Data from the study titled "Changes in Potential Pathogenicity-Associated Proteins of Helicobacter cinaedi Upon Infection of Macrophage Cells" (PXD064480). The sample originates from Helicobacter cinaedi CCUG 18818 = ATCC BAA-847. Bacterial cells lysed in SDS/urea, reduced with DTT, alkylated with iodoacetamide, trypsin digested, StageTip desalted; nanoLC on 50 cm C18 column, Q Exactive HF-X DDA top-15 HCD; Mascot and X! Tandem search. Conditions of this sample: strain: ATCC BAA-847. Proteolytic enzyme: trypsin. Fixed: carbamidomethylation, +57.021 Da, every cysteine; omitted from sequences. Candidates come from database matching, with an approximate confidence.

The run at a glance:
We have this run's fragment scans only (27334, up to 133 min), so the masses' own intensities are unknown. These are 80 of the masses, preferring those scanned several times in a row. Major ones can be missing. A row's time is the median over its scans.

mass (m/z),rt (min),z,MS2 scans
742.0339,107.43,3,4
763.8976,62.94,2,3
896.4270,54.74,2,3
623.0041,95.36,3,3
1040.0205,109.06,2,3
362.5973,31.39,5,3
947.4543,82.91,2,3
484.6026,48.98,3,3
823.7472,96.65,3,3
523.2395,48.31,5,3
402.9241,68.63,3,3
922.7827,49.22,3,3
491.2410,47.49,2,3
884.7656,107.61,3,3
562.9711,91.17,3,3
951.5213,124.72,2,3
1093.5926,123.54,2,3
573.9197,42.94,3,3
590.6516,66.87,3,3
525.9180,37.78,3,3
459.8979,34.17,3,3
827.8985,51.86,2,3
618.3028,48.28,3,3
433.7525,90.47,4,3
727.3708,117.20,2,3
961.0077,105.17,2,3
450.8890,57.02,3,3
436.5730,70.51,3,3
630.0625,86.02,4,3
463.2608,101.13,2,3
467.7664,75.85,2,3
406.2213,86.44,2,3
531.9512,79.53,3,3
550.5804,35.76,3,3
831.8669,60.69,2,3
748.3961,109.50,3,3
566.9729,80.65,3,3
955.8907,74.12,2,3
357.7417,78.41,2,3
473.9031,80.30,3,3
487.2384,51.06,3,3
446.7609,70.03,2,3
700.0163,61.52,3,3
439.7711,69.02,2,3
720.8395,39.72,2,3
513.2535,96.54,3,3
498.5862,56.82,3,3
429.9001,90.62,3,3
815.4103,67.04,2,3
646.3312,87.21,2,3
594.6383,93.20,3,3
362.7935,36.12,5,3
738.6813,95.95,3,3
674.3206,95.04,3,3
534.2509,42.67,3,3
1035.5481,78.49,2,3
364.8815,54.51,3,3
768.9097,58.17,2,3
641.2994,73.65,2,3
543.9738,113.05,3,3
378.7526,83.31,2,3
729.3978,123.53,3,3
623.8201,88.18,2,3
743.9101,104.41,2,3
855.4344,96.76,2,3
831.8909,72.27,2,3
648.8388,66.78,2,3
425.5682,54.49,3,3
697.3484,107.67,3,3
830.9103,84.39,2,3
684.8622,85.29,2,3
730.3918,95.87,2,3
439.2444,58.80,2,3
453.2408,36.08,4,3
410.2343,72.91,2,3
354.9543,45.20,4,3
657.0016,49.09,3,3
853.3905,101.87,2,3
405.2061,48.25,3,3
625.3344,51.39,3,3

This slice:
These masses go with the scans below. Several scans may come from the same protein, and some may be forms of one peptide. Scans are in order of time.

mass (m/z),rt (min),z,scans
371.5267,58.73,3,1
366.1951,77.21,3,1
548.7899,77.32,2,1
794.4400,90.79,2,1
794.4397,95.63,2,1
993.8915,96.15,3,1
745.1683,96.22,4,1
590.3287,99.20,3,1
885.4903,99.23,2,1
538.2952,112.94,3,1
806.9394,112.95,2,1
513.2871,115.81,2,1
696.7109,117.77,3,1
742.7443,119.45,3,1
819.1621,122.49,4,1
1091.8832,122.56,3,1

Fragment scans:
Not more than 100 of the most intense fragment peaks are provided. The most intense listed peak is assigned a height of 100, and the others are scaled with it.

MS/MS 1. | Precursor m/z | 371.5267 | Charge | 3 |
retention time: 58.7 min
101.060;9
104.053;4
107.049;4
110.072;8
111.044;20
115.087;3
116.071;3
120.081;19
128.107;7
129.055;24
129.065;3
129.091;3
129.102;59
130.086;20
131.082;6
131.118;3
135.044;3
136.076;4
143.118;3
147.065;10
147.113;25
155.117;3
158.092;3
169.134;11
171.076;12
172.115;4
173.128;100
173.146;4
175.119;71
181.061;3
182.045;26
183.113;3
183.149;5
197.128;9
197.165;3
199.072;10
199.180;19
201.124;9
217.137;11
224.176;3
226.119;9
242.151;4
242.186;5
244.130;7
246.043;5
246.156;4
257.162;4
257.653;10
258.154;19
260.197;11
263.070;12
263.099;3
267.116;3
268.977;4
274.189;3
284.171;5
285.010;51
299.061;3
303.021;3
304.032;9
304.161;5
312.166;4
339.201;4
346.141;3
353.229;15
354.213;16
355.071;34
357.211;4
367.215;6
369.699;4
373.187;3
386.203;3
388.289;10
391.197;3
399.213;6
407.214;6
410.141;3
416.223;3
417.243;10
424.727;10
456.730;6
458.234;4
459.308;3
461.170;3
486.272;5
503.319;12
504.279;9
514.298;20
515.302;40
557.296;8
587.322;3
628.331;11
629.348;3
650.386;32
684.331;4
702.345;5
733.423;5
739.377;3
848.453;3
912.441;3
Peptide matches:
#1 SLDM[+15.9949]FDKLK, 99%
Protein: Iron-sulfur cluster carrier protein (HCCG_01685, A0ABN0BBY4)
Identified fragments:
y1	147.11
y2	260.20
y3	388.29
y4	503.32
y5	650.39
y6++	399.21
y7	912.44
y7++	456.73
b2	201.12
y1-H2O	129.10
y1-NH3	130.09
y2-H2O	242.19
y6-CH4SO	733.42
y6-CH4SO++	367.22
y7-CH4SO	848.45
y7-CH4SO++	424.73
b2-H2O	183.11
a2	173.13
internal-DKL	357.21
internal-FDK	391.20
internal-DM[+15.9949]F	410.14
internal-FDKL	504.28
imm M	104.05
imm F	120.08

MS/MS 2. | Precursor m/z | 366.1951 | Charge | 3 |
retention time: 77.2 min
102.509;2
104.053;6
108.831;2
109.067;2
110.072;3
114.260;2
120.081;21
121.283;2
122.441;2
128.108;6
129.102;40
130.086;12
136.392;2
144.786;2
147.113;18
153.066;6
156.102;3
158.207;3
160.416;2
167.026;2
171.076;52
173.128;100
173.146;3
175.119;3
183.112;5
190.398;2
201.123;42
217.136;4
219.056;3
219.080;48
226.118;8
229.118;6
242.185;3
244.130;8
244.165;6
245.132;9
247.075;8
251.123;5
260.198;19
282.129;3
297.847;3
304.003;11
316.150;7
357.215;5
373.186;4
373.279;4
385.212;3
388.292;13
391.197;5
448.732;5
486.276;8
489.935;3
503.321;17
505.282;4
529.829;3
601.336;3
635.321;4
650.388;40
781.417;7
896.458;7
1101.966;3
Against scan 1, this peptide measures about 15.99 Da lighter. Shared peaks include scan 1's b2, y1, y2, y3, y4 and y5. Shifted by that mass, divided by the ion's charge: scan 1's y7 to 896.46, y7++ to 448.73.
Peptide matches:
#1 SLDMFDKLK, 99%
Protein: Iron-sulfur cluster carrier protein (HCCG_01685, A0ABN0BBY4)
Identified fragments:
y1	147.11
y2	260.20
y3	388.29
y4	503.32
y5	650.39
y6	781.42
y7	896.46
y7++	448.73
y8++	505.28
b2	201.12
b3	316.15
y1-H2O	129.10
y1-NH3	130.09
y2-H2O	242.19
b2-H2O	183.11
a2	173.13
internal-DM-CO	219.08
internal-LD	229.12
internal-DK	244.13
internal-DM	247.08
internal-DKL	357.22
internal-FDK	391.20
imm M	104.05
imm F	120.08

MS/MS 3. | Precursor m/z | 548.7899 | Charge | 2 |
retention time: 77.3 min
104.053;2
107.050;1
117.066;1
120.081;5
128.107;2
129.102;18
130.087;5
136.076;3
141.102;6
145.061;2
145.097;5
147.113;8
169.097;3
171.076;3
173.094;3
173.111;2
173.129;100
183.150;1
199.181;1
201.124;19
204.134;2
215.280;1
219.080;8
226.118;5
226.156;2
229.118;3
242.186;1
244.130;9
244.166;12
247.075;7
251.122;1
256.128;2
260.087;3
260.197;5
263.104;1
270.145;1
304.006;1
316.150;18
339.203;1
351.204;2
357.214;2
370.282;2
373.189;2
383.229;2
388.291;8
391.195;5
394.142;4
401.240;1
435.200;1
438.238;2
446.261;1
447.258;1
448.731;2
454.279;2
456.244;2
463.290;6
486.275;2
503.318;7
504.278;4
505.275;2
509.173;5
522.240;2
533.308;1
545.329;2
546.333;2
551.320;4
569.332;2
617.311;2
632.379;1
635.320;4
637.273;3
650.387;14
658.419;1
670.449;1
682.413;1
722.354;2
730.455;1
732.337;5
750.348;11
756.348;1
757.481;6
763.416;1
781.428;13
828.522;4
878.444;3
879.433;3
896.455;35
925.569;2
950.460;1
Same neutral mass as scan 2, at another charge and at about the same time. Recurring here: that scan's y2, y3, y4, y5, y6, y7, y7++ and y8++.
Peptide matches:
#1 SLDMFDKLK, 99%
Protein: Iron-sulfur cluster carrier protein (HCCG_01685, A0ABN0BBY4)
Identified fragments:
y1	147.11
y2	260.20
y3	388.29
y4	503.32
y5	650.39
y6	781.43
y7	896.46
y7++	448.73
y8++	505.28
b2	201.12
b3	316.15
b8	950.46
y1-H2O	129.10
y1-NH3	130.09
y2-H2O	242.19
y3-H2O	370.28
y5-H2O	632.38
y6-H2O	763.42
y7-H2O	878.44
y7-NH3	879.43
a2	173.13
internal-DM-CO	219.08
internal-LD	229.12
internal-DK	244.13
internal-DM	247.08
internal-FD	263.10
internal-DKL	357.21
internal-FDK	391.20
internal-DMF	394.14
internal-FDKL	504.28
internal-DMFD	509.17
internal-MFDK	522.24
imm M	104.05
imm F	120.08
Probable second peptide in the scan: TAPASISIIPK/2 at m/z 549.33, with y2 244.17, b3 270.15, y6 670.45, y7 757.48, y8 828.52, y9 925.57

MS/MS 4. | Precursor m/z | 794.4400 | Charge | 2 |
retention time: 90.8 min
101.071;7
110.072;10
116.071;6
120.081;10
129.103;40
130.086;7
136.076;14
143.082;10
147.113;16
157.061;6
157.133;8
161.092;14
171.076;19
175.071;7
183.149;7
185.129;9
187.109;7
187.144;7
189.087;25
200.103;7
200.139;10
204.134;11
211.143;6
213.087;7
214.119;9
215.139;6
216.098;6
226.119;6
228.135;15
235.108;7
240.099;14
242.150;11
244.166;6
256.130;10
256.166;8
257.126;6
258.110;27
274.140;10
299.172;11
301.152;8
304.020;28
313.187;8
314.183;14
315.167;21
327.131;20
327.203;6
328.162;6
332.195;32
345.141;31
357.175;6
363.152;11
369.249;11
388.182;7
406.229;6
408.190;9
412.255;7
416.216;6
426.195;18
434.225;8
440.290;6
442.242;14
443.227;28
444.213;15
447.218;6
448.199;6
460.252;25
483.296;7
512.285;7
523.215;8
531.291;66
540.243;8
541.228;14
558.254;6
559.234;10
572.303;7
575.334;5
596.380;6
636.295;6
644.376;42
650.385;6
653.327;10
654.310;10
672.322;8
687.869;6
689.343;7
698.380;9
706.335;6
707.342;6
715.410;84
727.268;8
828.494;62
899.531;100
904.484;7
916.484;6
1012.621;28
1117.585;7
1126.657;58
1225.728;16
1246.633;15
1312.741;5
Peptide matches:
#1 STSSVNLAIALAQQGK, 99%
Protein: Iron-sulfur cluster carrier protein (HCCG_01685, A0ABN0BBY4)
Identified fragments:
y1	147.11
y2	204.13
y3	332.20
y4	460.25
y5	531.29
y6	644.38
y7	715.41
y8	828.49
y9	899.53
y10	1012.62
y11	1126.66
y12	1225.73
b2	189.09
b4	363.15
b7	689.34
y1-H2O	129.10
y1-NH3	130.09
y2-NH3	187.11
y3-H2O	314.18
y3-NH3	315.17
y4-H2O	442.24
y4-NH3	443.23
y7-NH3	698.38
b2-H2O	171.08
b3-H2O	258.11
b4-H2O	345.14
b5-H2O	444.21
b6-H2O	558.25
b6-NH3	559.23
b7-NH3	672.32
a2	161.09
internal-SS-H2O	157.06
internal-LA-CO	157.13
internal-SS	175.07
internal-LA	185.13
internal-AQ	200.10
internal-NL-CO	200.14
internal-VN	214.12
internal-NL	228.14
internal-SSV-H2O	256.13
internal-AIA	256.17
internal-QQ	257.13
internal-SSV	274.14
internal-NLA	299.17
internal-SVN	301.15
internal-LAQ	313.19
internal-VNL	327.20
internal-AQQ	328.16
internal-LAIA	369.25
internal-SSVN	388.18
internal-NLAI	412.26
imm Q	101.07

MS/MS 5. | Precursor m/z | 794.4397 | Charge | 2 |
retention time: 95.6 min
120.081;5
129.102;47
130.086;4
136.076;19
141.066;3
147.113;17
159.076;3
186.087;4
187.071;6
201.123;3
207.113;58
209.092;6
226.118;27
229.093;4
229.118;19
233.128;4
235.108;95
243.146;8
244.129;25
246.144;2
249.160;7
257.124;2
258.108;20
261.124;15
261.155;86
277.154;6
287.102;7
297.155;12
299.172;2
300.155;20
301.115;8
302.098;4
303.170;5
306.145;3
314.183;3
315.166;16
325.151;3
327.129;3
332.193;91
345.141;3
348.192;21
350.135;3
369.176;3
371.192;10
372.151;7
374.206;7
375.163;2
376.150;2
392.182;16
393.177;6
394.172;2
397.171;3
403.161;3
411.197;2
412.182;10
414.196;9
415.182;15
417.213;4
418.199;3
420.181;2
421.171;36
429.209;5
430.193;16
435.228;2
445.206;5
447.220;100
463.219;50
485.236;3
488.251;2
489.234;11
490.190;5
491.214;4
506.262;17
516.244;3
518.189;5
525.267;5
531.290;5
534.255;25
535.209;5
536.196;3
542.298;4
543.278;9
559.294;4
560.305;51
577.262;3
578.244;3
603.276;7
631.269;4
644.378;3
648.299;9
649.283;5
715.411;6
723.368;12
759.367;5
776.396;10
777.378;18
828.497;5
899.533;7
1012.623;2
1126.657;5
The same precursor as scan 4, but 5 min later. The peaks in common include scan 4's y3, y5, y6, y7, y8, y9, y10 and y11.
Peptide matches:
#1 STSSVNLAIALAQQGK, 90%
Protein: Iron-sulfur cluster carrier protein (HCCG_01685, A0ABN0BBY4)
Identified fragments:
y1	147.11
y3	332.19
y5	531.29
y6	644.38
y7	715.41
y8	828.50
y9	899.53
y10	1012.62
y11	1126.66
y1-H2O	129.10
y1-NH3	130.09
y3-H2O	314.18
y3-NH3	315.17
b3-H2O	258.11
b4-H2O	345.14

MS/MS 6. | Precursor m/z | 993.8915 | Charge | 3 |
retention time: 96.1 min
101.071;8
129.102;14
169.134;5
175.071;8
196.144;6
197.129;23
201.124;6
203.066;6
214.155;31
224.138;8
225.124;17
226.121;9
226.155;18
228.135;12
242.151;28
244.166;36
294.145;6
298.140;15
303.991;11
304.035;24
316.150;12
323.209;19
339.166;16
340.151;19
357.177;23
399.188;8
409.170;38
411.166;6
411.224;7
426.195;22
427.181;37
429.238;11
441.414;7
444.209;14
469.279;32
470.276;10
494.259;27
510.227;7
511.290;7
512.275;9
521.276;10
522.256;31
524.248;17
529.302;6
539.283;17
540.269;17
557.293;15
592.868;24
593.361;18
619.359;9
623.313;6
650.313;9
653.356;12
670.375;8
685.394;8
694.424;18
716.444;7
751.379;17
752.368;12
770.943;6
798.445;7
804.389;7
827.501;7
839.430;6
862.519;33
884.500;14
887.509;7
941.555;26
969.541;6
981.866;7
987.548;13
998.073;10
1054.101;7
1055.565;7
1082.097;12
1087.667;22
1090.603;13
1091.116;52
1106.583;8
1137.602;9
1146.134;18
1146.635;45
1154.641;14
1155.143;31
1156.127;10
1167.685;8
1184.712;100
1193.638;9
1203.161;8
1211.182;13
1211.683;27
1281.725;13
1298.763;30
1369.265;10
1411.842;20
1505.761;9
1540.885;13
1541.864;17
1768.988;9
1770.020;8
Peptide matches:
#1 QLDSLLQGQNLNLEINPPKPAPKPQPK with an M+2 precursor, 99%
Protein: Iron-sulfur cluster carrier protein (HCCG_01685, A0ABN0BBY4)
Identified fragments:
y2	244.17
y4	469.28
y6	694.42
y8	862.52
y10	1087.67
y11	1184.71
y11++	592.87
y12	1298.76
y13	1411.84
y14	1540.89
y14++	770.94
y15++	827.50
y16++	884.50
y18++	998.07
y20++	1090.60
y21++	1154.64
y22++	1211.18
b2	242.15
b3	357.18
b4	444.21
b5	557.29
b6	670.38
b7	798.45
y1-H2O	129.10
y2-H2O	226.16
y11-NH3	1167.69
y12-NH3	1281.73
y20-NH3++	1082.10
y21-NH3++	1146.13
b2-H2O	224.14
b2-NH3	225.12
b3-H2O	339.17
b3-NH3	340.15
b4-H2O	426.20
b4-NH3	427.18
b5-H2O	539.28
b5-NH3	540.27
b6-NH3	653.36
b11-NH3	1193.64
a1	101.07
a2	214.16
a5	529.30
prec-NH3+++	987.55
internal-DS-CO	175.07
internal-SL	201.12
internal-DS	203.07
internal-PQ	226.12
internal-NL	228.14
internal-LDS-H2O	298.14
internal-LDS	316.15
internal-PPK	323.21
internal-PAPKPQ	619.36
y21-NH3++ iso1	1146.64
y21++ iso1	1155.14
y22++ iso1	1211.68

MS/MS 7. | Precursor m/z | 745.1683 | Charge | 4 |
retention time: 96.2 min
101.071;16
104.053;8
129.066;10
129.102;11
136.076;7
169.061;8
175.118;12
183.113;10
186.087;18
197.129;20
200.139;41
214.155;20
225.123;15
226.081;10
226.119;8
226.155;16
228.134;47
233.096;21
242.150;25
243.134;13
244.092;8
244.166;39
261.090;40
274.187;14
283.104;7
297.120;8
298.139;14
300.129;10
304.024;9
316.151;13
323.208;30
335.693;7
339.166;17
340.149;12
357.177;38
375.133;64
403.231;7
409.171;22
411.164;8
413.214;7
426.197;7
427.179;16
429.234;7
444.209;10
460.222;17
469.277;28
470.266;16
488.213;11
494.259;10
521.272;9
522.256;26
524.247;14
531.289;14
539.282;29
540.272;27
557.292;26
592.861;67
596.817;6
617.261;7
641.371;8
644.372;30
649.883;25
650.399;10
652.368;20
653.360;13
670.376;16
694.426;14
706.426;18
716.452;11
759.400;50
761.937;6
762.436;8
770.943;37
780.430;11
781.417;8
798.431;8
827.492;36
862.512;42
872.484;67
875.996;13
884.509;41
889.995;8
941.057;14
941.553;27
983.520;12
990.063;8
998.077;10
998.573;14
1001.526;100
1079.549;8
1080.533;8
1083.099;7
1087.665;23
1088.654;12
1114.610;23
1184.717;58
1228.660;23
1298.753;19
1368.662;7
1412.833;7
Peptide matches:
#1 QLDSLLQGQNLNLEINPPKPAPKPQPK, 99%
Protein: Iron-sulfur cluster carrier protein (HCCG_01685, A0ABN0BBY4)
Identified fragments:
y2	244.17
y4	469.28
y6	694.43
y8	862.51
y10	1087.67
y11	1184.72
y11++	592.86
y12	1298.75
y12++	649.88
y13++	706.43
y14++	770.94
y15++	827.49
y16++	884.51
y17++	941.06
y18++	998.08
b2	242.15
b3	357.18
b4	444.21
b5	557.29
b6	670.38
b7	798.43
b9	983.52
y1-H2O	129.10
y2-H2O	226.16
y12-NH3++	641.37
y14-H2O++	761.94
y14-NH3++	762.44
y16-NH3++	876.00
b2-NH3	225.12
b3-H2O	339.17
b3-NH3	340.15
b4-H2O	426.20
b4-NH3	427.18
b5-H2O	539.28
b5-NH3	540.27
b6-H2O	652.37
b7-H2O	780.43
b7-NH3	781.42
b10-H2O	1079.55
b10-NH3	1080.53
a1	101.07
a2	214.16
internal-QG	186.09
internal-NL-CO	200.14
internal-PQ	226.12
internal-NL	228.13
internal-LE	243.13
internal-LDS-H2O	298.14
internal-GQN	300.13
internal-LDS	316.15
internal-PPK	323.21
internal-GQNL	413.21
internal-LDSL	429.23
y17++ iso1	941.55
y18++ iso1	998.57

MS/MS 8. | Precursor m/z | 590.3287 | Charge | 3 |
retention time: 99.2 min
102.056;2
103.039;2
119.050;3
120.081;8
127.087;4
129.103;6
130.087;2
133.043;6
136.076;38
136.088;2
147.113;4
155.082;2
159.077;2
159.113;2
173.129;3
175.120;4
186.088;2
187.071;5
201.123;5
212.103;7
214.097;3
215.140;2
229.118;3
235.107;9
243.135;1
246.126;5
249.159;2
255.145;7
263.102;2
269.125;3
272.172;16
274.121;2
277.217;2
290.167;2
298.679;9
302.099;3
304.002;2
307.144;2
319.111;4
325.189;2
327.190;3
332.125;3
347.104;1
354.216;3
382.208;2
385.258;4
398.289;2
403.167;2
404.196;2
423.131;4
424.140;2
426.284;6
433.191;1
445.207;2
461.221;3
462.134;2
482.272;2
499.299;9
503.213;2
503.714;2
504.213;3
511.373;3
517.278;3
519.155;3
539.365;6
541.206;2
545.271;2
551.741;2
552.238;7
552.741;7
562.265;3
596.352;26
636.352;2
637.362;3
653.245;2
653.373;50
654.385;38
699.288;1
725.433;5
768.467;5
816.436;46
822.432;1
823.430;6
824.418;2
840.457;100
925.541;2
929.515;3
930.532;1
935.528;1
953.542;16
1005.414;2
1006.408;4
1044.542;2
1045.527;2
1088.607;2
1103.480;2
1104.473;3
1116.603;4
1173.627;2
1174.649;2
Peptide matches:
#1 RVGLLDADIYGPNIPR, 99%
Protein: Iron-sulfur cluster carrier protein (HCCG_01685, A0ABN0BBY4)
Identified fragments:
y1	175.12
y2	272.17
y3	385.26
y4	499.30
y5	596.35
y5++	298.68
y6	653.37
y6++	327.19
y7	816.44
y8	929.52
y9	1044.54
b4	426.28
b5	539.37
b7	725.43
b8	840.46
b9	953.54
b10	1116.60
b11	1173.63
y2-NH3	255.15
y4-NH3	482.27
y5-NH3++	290.17
y6-NH3	636.35
b2-NH3++	120.08
b6-NH3	637.36
b7-H2O++	354.22
b8-NH3	823.43
b9-H2O	935.53
a4	398.29
a5	511.37
a9	925.54
a10	1088.61
internal-GP-CO	127.09
internal-GP	155.08
internal-DA-CO	159.08
internal-DA	187.07
internal-LD-CO	201.12
internal-PN	212.10
internal-LD	229.12
internal-GPN	269.13
internal-DAD	302.10
internal-PNI	325.19
internal-GPNI	382.21
imm Y	136.08

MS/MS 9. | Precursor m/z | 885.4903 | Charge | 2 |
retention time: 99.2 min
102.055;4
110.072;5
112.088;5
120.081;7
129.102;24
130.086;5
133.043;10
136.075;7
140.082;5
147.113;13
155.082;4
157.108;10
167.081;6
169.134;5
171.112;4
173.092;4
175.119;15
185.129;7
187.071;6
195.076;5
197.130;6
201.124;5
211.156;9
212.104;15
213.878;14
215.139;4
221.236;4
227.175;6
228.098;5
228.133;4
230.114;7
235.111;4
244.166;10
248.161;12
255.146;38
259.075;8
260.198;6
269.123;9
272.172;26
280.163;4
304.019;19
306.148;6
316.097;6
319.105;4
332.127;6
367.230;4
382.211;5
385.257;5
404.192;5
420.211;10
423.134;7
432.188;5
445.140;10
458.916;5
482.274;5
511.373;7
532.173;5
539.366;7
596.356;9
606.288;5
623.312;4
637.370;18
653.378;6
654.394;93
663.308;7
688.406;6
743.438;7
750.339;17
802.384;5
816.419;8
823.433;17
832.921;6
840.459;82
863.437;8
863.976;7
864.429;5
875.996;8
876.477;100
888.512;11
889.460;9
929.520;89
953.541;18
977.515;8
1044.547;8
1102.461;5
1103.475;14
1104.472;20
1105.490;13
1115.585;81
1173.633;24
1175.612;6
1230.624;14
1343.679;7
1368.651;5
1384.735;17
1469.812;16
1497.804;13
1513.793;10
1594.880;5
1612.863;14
Peptide matches:
#1 RVGLLDADIYGPNIPR with an M+1 precursor, 99%
Protein: Iron-sulfur cluster carrier protein (HCCG_01685, A0ABN0BBY4)
Identified fragments:
y1	175.12
y2	272.17
y3	385.26
y5	596.36
y6	653.38
y8	929.52
y9	1044.55
y10	1115.59
y11	1230.62
y12	1343.68
y14	1513.79
y15	1612.86
b5	539.37
b6	654.39
b8	840.46
b9	953.54
b11	1173.63
b13	1384.74
b14	1497.80
b15	1594.88
y1-H2O	157.11
y2-NH3	255.15
y4-NH3	482.27
b6-NH3	637.37
b8-NH3	823.43
a5	511.37
a14	1469.81
prec-H2O++	876.00
prec-NH3++	876.48
internal-GP	155.08
internal-GL	171.11
internal-DA	187.07
internal-PN	212.10
internal-LL	227.18
internal-NI	228.13
internal-GPN	269.12
internal-GPNI	382.21
internal-YGPN	432.19
imm R-NH3	112.09
imm Y	136.08

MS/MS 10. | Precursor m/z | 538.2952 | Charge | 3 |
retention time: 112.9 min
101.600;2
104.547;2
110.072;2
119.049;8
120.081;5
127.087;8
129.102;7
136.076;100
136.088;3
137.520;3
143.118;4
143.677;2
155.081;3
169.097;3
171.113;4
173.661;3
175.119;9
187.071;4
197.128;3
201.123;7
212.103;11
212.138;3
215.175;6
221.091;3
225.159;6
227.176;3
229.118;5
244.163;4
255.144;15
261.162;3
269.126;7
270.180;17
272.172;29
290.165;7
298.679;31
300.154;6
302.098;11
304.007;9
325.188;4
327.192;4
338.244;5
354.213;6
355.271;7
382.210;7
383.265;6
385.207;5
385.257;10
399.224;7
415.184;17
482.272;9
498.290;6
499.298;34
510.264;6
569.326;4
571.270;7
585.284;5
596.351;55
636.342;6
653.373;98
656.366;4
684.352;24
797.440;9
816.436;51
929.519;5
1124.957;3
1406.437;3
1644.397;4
Compared with scan 8, the neutral mass is about 156.10 Da lighter. Shared peaks include scan 8's y3, y4, y5, y5++, y6, y6++, y7 and y8. Moved by the same mass: scan 8's b4 to 270.18 (b3 here), b5 to 383.27 (b4 here), b7 to 569.33 (b6 here), b8 to 684.35 (b7 here), b9 to 797.44 (b8 here).
Peptide matches:
#1 VGLLDADIYGPNIPR, 99%
Protein: Iron-sulfur cluster carrier protein (HCCG_01685, A0ABN0BBY4)
Identified fragments:
y1	175.12
y2	272.17
y3	385.26
y4	499.30
y5	596.35
y5++	298.68
y6	653.37
y6++	327.19
y7	816.44
y8	929.52
b3	270.18
b4	383.27
b5	498.29
b6	569.33
b7	684.35
b8	797.44
y2-NH3	255.14
y4-NH3	482.27
y5-NH3++	290.17
y6-NH3	636.34
a2	129.10
a4	355.27
internal-GP-CO	127.09
internal-GL-CO	143.12
internal-GP	155.08
internal-GL	171.11
internal-DA	187.07
internal-LD-CO	201.12
internal-PN	212.10
internal-YG	221.09
internal-LL	227.18
internal-LD	229.12
internal-GPN	269.13
internal-LDA	300.15
internal-DAD	302.10
internal-PNI	325.19
internal-GPNI	382.21
internal-GLLD	399.22
internal-LDAD	415.18
imm Y	136.08

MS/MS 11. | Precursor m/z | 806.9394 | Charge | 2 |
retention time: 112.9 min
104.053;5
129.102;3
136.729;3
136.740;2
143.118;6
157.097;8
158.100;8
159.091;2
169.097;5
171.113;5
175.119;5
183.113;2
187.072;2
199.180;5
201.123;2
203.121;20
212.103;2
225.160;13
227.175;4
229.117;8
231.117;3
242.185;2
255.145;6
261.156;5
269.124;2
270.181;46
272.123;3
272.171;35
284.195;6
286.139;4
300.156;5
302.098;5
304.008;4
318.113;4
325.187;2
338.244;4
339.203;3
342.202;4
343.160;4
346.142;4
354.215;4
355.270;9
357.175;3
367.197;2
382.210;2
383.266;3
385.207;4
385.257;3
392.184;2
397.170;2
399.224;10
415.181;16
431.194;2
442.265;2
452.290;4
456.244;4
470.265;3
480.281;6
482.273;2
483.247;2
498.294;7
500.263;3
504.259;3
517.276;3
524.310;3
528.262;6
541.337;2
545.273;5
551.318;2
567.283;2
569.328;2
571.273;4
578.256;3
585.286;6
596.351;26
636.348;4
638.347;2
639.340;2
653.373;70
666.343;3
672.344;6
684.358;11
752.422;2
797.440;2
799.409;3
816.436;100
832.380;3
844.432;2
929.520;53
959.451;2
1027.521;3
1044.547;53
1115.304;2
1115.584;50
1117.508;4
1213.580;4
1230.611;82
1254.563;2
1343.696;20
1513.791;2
The same neutral mass as scan 10, in a different charge state and at about the same time. Shared peaks include scan 10's b8, y1, y2, y3, y5, y6, y7 and y8.
Peptide matches:
#1 VGLLDADIYGPNIPR, 99%
Protein: Iron-sulfur cluster carrier protein (HCCG_01685, A0ABN0BBY4)
Identified fragments:
y1	175.12
y2	272.17
y3	385.26
y5	596.35
y6	653.37
y7	816.44
y8	929.52
y9	1044.55
y10	1115.58
y11	1230.61
y12	1343.70
y14	1513.79
b2	157.10
b3	270.18
b4	383.27
b5	498.29
b6	569.33
b7	684.36
b8	797.44
y2-NH3	255.15
y4-NH3	482.27
y6-NH3	636.35
y7-NH3	799.41
y9-NH3	1027.52
y11-NH3	1213.58
b5-H2O	480.28
b6-H2O	551.32
b7-H2O	666.34
a2	129.10
a3	242.19
a4	355.27
a6	541.34
internal-GL-CO	143.12
internal-GL	171.11
internal-DA	187.07
internal-LL-CO	199.18
internal-LD-CO	201.12
internal-PN	212.10
internal-LL	227.18
internal-LD	229.12
internal-GPN	269.12
internal-GLL	284.20
internal-LDA	300.16
internal-DAD	302.10
internal-PNI	325.19
internal-LLD	342.20
internal-GPNI	382.21
internal-DIY	392.18
internal-GLLD	399.22
internal-LDAD	415.18

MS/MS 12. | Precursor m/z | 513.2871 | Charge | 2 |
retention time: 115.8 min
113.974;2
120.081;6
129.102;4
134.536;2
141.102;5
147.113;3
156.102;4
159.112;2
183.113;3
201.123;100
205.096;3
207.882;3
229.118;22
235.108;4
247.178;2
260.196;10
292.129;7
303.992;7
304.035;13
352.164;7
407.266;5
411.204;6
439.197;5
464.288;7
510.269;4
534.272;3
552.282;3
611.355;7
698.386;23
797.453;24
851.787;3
Peptide matches:
#1 DIVSFGFLK, 99%
Protein: Iron-sulfur cluster carrier protein (HCCG_01685, A0ABN0BBY4)
Identified fragments:
y1	147.11
y2	260.20
y3	407.27
y4	464.29
y5	611.36
y6	698.39
y7	797.45
b2	229.12
y1-H2O	129.10
a2	201.12
internal-FG	205.10
internal-SF	235.11
internal-SFG	292.13
internal-FGF	352.16
internal-SFGF	439.20
imm F	120.08

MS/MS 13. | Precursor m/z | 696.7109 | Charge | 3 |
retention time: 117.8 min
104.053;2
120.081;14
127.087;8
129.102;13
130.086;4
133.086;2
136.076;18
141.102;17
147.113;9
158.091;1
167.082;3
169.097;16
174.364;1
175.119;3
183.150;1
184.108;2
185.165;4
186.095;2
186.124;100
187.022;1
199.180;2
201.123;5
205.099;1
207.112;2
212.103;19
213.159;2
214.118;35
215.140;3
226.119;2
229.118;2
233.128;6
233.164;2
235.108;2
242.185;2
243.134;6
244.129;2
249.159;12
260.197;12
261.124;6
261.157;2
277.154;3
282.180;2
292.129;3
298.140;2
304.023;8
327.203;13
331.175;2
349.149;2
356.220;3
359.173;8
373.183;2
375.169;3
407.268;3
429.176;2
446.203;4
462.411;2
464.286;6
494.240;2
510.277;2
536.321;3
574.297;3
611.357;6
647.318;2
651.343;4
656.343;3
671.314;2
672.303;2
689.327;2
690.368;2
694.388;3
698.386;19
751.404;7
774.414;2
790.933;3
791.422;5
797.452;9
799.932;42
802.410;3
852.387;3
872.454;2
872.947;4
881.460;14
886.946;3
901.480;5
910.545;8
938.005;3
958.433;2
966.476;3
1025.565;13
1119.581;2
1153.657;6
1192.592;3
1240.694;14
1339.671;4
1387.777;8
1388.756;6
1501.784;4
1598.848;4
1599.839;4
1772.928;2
Compared with scan 12, this peptide measures about 1062.55 Da heavier. Recurring here: scan 12's y1, y2, y3, y4, y5, y6 and y7.
Peptide matches:
#1 NVIYPNFSKDIVSFGFLK, 99%
Protein: Iron-sulfur cluster carrier protein (HCCG_01685, A0ABN0BBY4)
Identified fragments:
y1	147.11
y2	260.20
y3	407.27
y4	464.29
y5	611.36
y6	698.39
y7	797.45
y8	910.55
y9	1025.57
y10	1153.66
y11	1240.69
y12++	694.39
y13++	751.40
y14	1598.85
y14++	799.93
y15++	881.46
y16++	938.01
b2	214.12
b3	327.20
y1-H2O	129.10
y1-NH3	130.09
y2-H2O	242.19
y14-H2O++	790.93
y14-NH3++	791.42
y15-H2O++	872.45
y15-NH3++	872.95
a2	186.12
internal-PN-CO	184.11
internal-VI-CO	185.17
internal-DI-CO	201.12
internal-FG	205.10
internal-FS-CO	207.11
internal-PN	212.10
internal-VI	213.16
internal-DI	229.12
internal-YP-CO	233.13
internal-FS	235.11
internal-KD	244.13
internal-IY-CO	249.16
internal-YP	261.12
internal-IY	277.15
internal-SFG	292.13
internal-NFS	349.15
internal-PNF	359.17
internal-YPN	375.17
internal-PNFS	446.20
internal-PNFSK	574.30
internal-PNFSKD	689.33
imm F	120.08
imm Y	136.08
y14 iso1	1599.84

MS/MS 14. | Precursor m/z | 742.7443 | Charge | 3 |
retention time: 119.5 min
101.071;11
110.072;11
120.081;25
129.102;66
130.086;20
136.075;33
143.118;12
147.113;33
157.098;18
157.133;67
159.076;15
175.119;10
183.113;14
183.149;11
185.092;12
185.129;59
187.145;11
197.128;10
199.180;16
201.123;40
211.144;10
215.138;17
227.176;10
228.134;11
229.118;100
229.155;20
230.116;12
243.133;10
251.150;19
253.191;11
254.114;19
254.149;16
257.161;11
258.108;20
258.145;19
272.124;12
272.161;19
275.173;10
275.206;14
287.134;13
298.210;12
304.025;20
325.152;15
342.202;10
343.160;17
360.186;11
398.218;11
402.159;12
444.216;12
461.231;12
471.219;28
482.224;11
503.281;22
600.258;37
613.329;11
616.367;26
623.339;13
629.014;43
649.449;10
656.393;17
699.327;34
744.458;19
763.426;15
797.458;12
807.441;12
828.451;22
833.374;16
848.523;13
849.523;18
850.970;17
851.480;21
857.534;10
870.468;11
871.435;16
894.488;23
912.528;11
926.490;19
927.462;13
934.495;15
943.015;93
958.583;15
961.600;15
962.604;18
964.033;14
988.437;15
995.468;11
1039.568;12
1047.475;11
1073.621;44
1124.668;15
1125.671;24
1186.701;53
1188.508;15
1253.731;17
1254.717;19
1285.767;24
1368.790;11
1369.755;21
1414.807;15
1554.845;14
Peptide matches:
#1 IDIPSSAQEVIDTLKIEVQK, 99%
Protein: Iron-sulfur cluster carrier protein (HCCG_01685, A0ABN0BBY4)
Identified fragments:
y1	147.11
y2	275.17
y4	503.28
y5	616.37
y6	744.46
y7	857.53
y8	958.58
y9	1073.62
y10	1186.70
y11	1285.77
y12	1414.81
y15++	850.97
y16++	894.49
y17++	943.02
y17+++	629.01
b2	229.12
b3	342.20
b6	613.33
y1-H2O	129.10
y1-NH3	130.09
y2-H2O	257.16
y2-NH3	258.15
y13-NH3++	763.43
y17-NH3++	934.50
a2	201.12
internal-PSS-H2O	254.11
internal-PSS	272.12
internal-SAQ	287.13
internal-PSSA	343.16
internal-PSSAQ	471.22
internal-PSSAQE	600.26
imm Q	101.07
Probable second peptide in the scan: ALITGITGQDGAYLAEFLLKK/3 at m/z 741.42, with b2 185.13, y2 275.21, b3 298.21, y7 848.52, y8 961.60, y9 1124.67

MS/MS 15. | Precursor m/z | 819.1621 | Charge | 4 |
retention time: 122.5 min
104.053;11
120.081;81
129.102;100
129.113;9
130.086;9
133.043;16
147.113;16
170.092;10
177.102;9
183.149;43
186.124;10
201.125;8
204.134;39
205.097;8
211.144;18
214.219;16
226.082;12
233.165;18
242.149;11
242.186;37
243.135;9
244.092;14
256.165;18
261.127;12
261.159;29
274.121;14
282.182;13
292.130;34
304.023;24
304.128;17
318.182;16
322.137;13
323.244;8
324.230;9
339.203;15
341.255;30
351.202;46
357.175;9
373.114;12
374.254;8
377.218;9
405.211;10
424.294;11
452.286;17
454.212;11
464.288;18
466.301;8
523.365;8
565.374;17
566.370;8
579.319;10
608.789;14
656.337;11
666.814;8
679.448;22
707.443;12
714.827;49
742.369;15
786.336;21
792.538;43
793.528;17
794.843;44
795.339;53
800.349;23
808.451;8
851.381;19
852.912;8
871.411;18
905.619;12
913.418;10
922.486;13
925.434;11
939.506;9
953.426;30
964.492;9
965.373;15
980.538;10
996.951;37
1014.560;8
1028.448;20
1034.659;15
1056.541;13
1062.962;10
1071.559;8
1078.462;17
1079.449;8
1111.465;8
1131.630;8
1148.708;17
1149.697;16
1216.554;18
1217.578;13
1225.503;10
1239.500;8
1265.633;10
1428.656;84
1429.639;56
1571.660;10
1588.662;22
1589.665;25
Peptide matches:
#1 LKVPIAGLIENMSGFICPDCGKEYDIFGK with an M+2 precursor, 99%
Protein: Iron-sulfur cluster carrier protein (HCCG_01685, A0ABN0BBY4)
Identified fragments:
y1	147.11
y2	204.13
y3	351.20
y4	464.29
y5	579.32
y6	742.37
y7	871.41
y9	1056.54
y10	1216.55
y10++	608.79
y12	1428.66
y12++	714.83
y13	1588.66
y13++	794.84
y14++	851.38
y16++	953.43
y17++	996.95
b2	242.19
b3	341.26
b7	679.45
b8	792.54
b9	905.62
b10	1034.66
b11	1148.71
b17++	922.49
b23++	1265.63
y1-H2O	129.10
y1-NH3	130.09
y2-H2O	186.12
y13-NH3	1571.66
y13-NH3++	786.34
b3-H2O	323.24
b3-NH3	324.23
b4-NH3++	211.14
internal-GF-CO	177.10
internal-GF	205.10
internal-EN-H2O	226.08
internal-FI-CO	233.17
internal-IAG	242.15
internal-IE	243.14
internal-EN	244.09
internal-FI	261.16
internal-IC	274.12
internal-PIA	282.18
internal-SGF	292.13
internal-GFI	318.18
internal-PIAG	339.20
internal-IEN	357.18
internal-SGFI	405.21
internal-PIAGL	452.29
internal-PIAGLI	565.37
imm M	104.05
imm F	120.08
imm C(cam)	133.04
y13++ iso1	795.34
y13 iso1	1589.67

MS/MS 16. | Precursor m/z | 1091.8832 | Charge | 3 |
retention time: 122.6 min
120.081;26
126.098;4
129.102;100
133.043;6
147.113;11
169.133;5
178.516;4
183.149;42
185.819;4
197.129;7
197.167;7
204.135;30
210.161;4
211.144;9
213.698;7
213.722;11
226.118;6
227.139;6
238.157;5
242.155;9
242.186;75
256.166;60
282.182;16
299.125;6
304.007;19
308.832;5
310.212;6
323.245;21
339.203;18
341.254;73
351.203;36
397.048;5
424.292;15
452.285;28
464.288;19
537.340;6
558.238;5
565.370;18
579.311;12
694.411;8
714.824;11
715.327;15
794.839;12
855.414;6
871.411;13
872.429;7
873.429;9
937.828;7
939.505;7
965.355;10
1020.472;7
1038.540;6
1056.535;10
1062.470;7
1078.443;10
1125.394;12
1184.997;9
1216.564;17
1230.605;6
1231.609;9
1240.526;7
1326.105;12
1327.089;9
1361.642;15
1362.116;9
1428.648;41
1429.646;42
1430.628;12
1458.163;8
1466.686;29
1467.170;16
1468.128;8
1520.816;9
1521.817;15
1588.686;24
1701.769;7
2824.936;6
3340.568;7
Peptide matches:
#1 LKVPIAGLIEN[+0.9840]MSGFICPDCGKEYDIFGK with an M+1 precursor, 55%
#2 LKVPIAGLIENMSGFICPDCGKEYDIFGK with an M+2 precursor, 35%
Either deamidation, or the instrument picked a heavier isotope.
Protein: Iron-sulfur cluster carrier protein (HCCG_01685, A0ABN0BBY4)
Identified fragments, taking the likeliest candidate:
y1	147.11
y2	204.14
y3	351.20
y4	464.29
y5	579.31
y7	871.41
y9	1056.54
y10	1216.56
y12	1428.65
y12++	714.82
y13	1588.69
y13++	794.84
y14	1701.77
y18++	1062.47
y23++	1326.11
y26++	1466.69
b2	242.19
b3	341.25
y1-H2O	129.10
y9-H2O	1038.54
y26-NH3++	1458.16
b3-H2O	323.25
b4-NH3++	211.14
internal-VP-CO	169.13
internal-VP	197.13
internal-PIA	282.18
internal-VPI	310.21
internal-PIAG	339.20
internal-PIAGL	452.29
internal-PDCGK	558.24
internal-PIAGLI	565.37
imm F	120.08
imm C(cam)	133.04
y12++ iso1	715.33
y12 iso1	1429.65

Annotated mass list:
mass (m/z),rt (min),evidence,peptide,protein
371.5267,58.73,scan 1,SLDM[+15.9949]FDKLK,Iron-sulfur cluster carrier protein (A0ABN0BBY4)
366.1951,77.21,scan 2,SLDMFDKLK,Iron-sulfur cluster carrier protein (A0ABN0BBY4)
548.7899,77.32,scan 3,SLDMFDKLK,Iron-sulfur cluster carrier protein (A0ABN0BBY4)
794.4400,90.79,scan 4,STSSVNLAIALAQQGK,Iron-sulfur cluster carrier protein (A0ABN0BBY4)
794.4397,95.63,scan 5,STSSVNLAIALAQQGK,Iron-sulfur cluster carrier protein (A0ABN0BBY4)
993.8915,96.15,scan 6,QLDSLLQGQNLNLEINPPKPAPKPQPK with an M+2 precursor,Iron-sulfur cluster carrier protein (A0ABN0BBY4)
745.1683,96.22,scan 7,QLDSLLQGQNLNLEINPPKPAPKPQPK,Iron-sulfur cluster carrier protein (A0ABN0BBY4)
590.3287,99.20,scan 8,RVGLLDADIYGPNIPR,Iron-sulfur cluster carrier protein (A0ABN0BBY4)
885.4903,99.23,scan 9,RVGLLDADIYGPNIPR with an M+1 precursor,Iron-sulfur cluster carrier protein (A0ABN0BBY4)
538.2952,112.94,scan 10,VGLLDADIYGPNIPR,Iron-sulfur cluster carrier protein (A0ABN0BBY4)
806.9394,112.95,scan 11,VGLLDADIYGPNIPR,Iron-sulfur cluster carrier protein (A0ABN0BBY4)
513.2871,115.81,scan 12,DIVSFGFLK,Iron-sulfur cluster carrier protein (A0ABN0BBY4)
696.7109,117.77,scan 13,NVIYPNFSKDIVSFGFLK,Iron-sulfur cluster carrier protein (A0ABN0BBY4)
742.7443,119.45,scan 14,IDIPSSAQEVIDTLKIEVQK,Iron-sulfur cluster carrier protein (A0ABN0BBY4)
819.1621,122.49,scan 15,LKVPIAGLIENMSGFICPDCGKEYDIFGK with an M+2 precursor,Iron-sulfur cluster carrier protein (A0ABN0BBY4)
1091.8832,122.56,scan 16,LKVPIAGLIEN[+0.9840]MSGFICPDCGKEYDIFGK with an M+1 precursor (uncertain),Iron-sulfur cluster carrier protein (A0ABN0BBY4)

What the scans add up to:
- Scans 1, 2, 3, 4, 5, 6, 7, 8, 9, 10, 11, 12, 13, 14, 15 and 16: 9 peptides of Iron-sulfur cluster carrier protein (HCCG_01685, A0ABN0BBY4). These scans cover residues 15-32, 45-91, 115-146 and 254-289 of its 368 residues.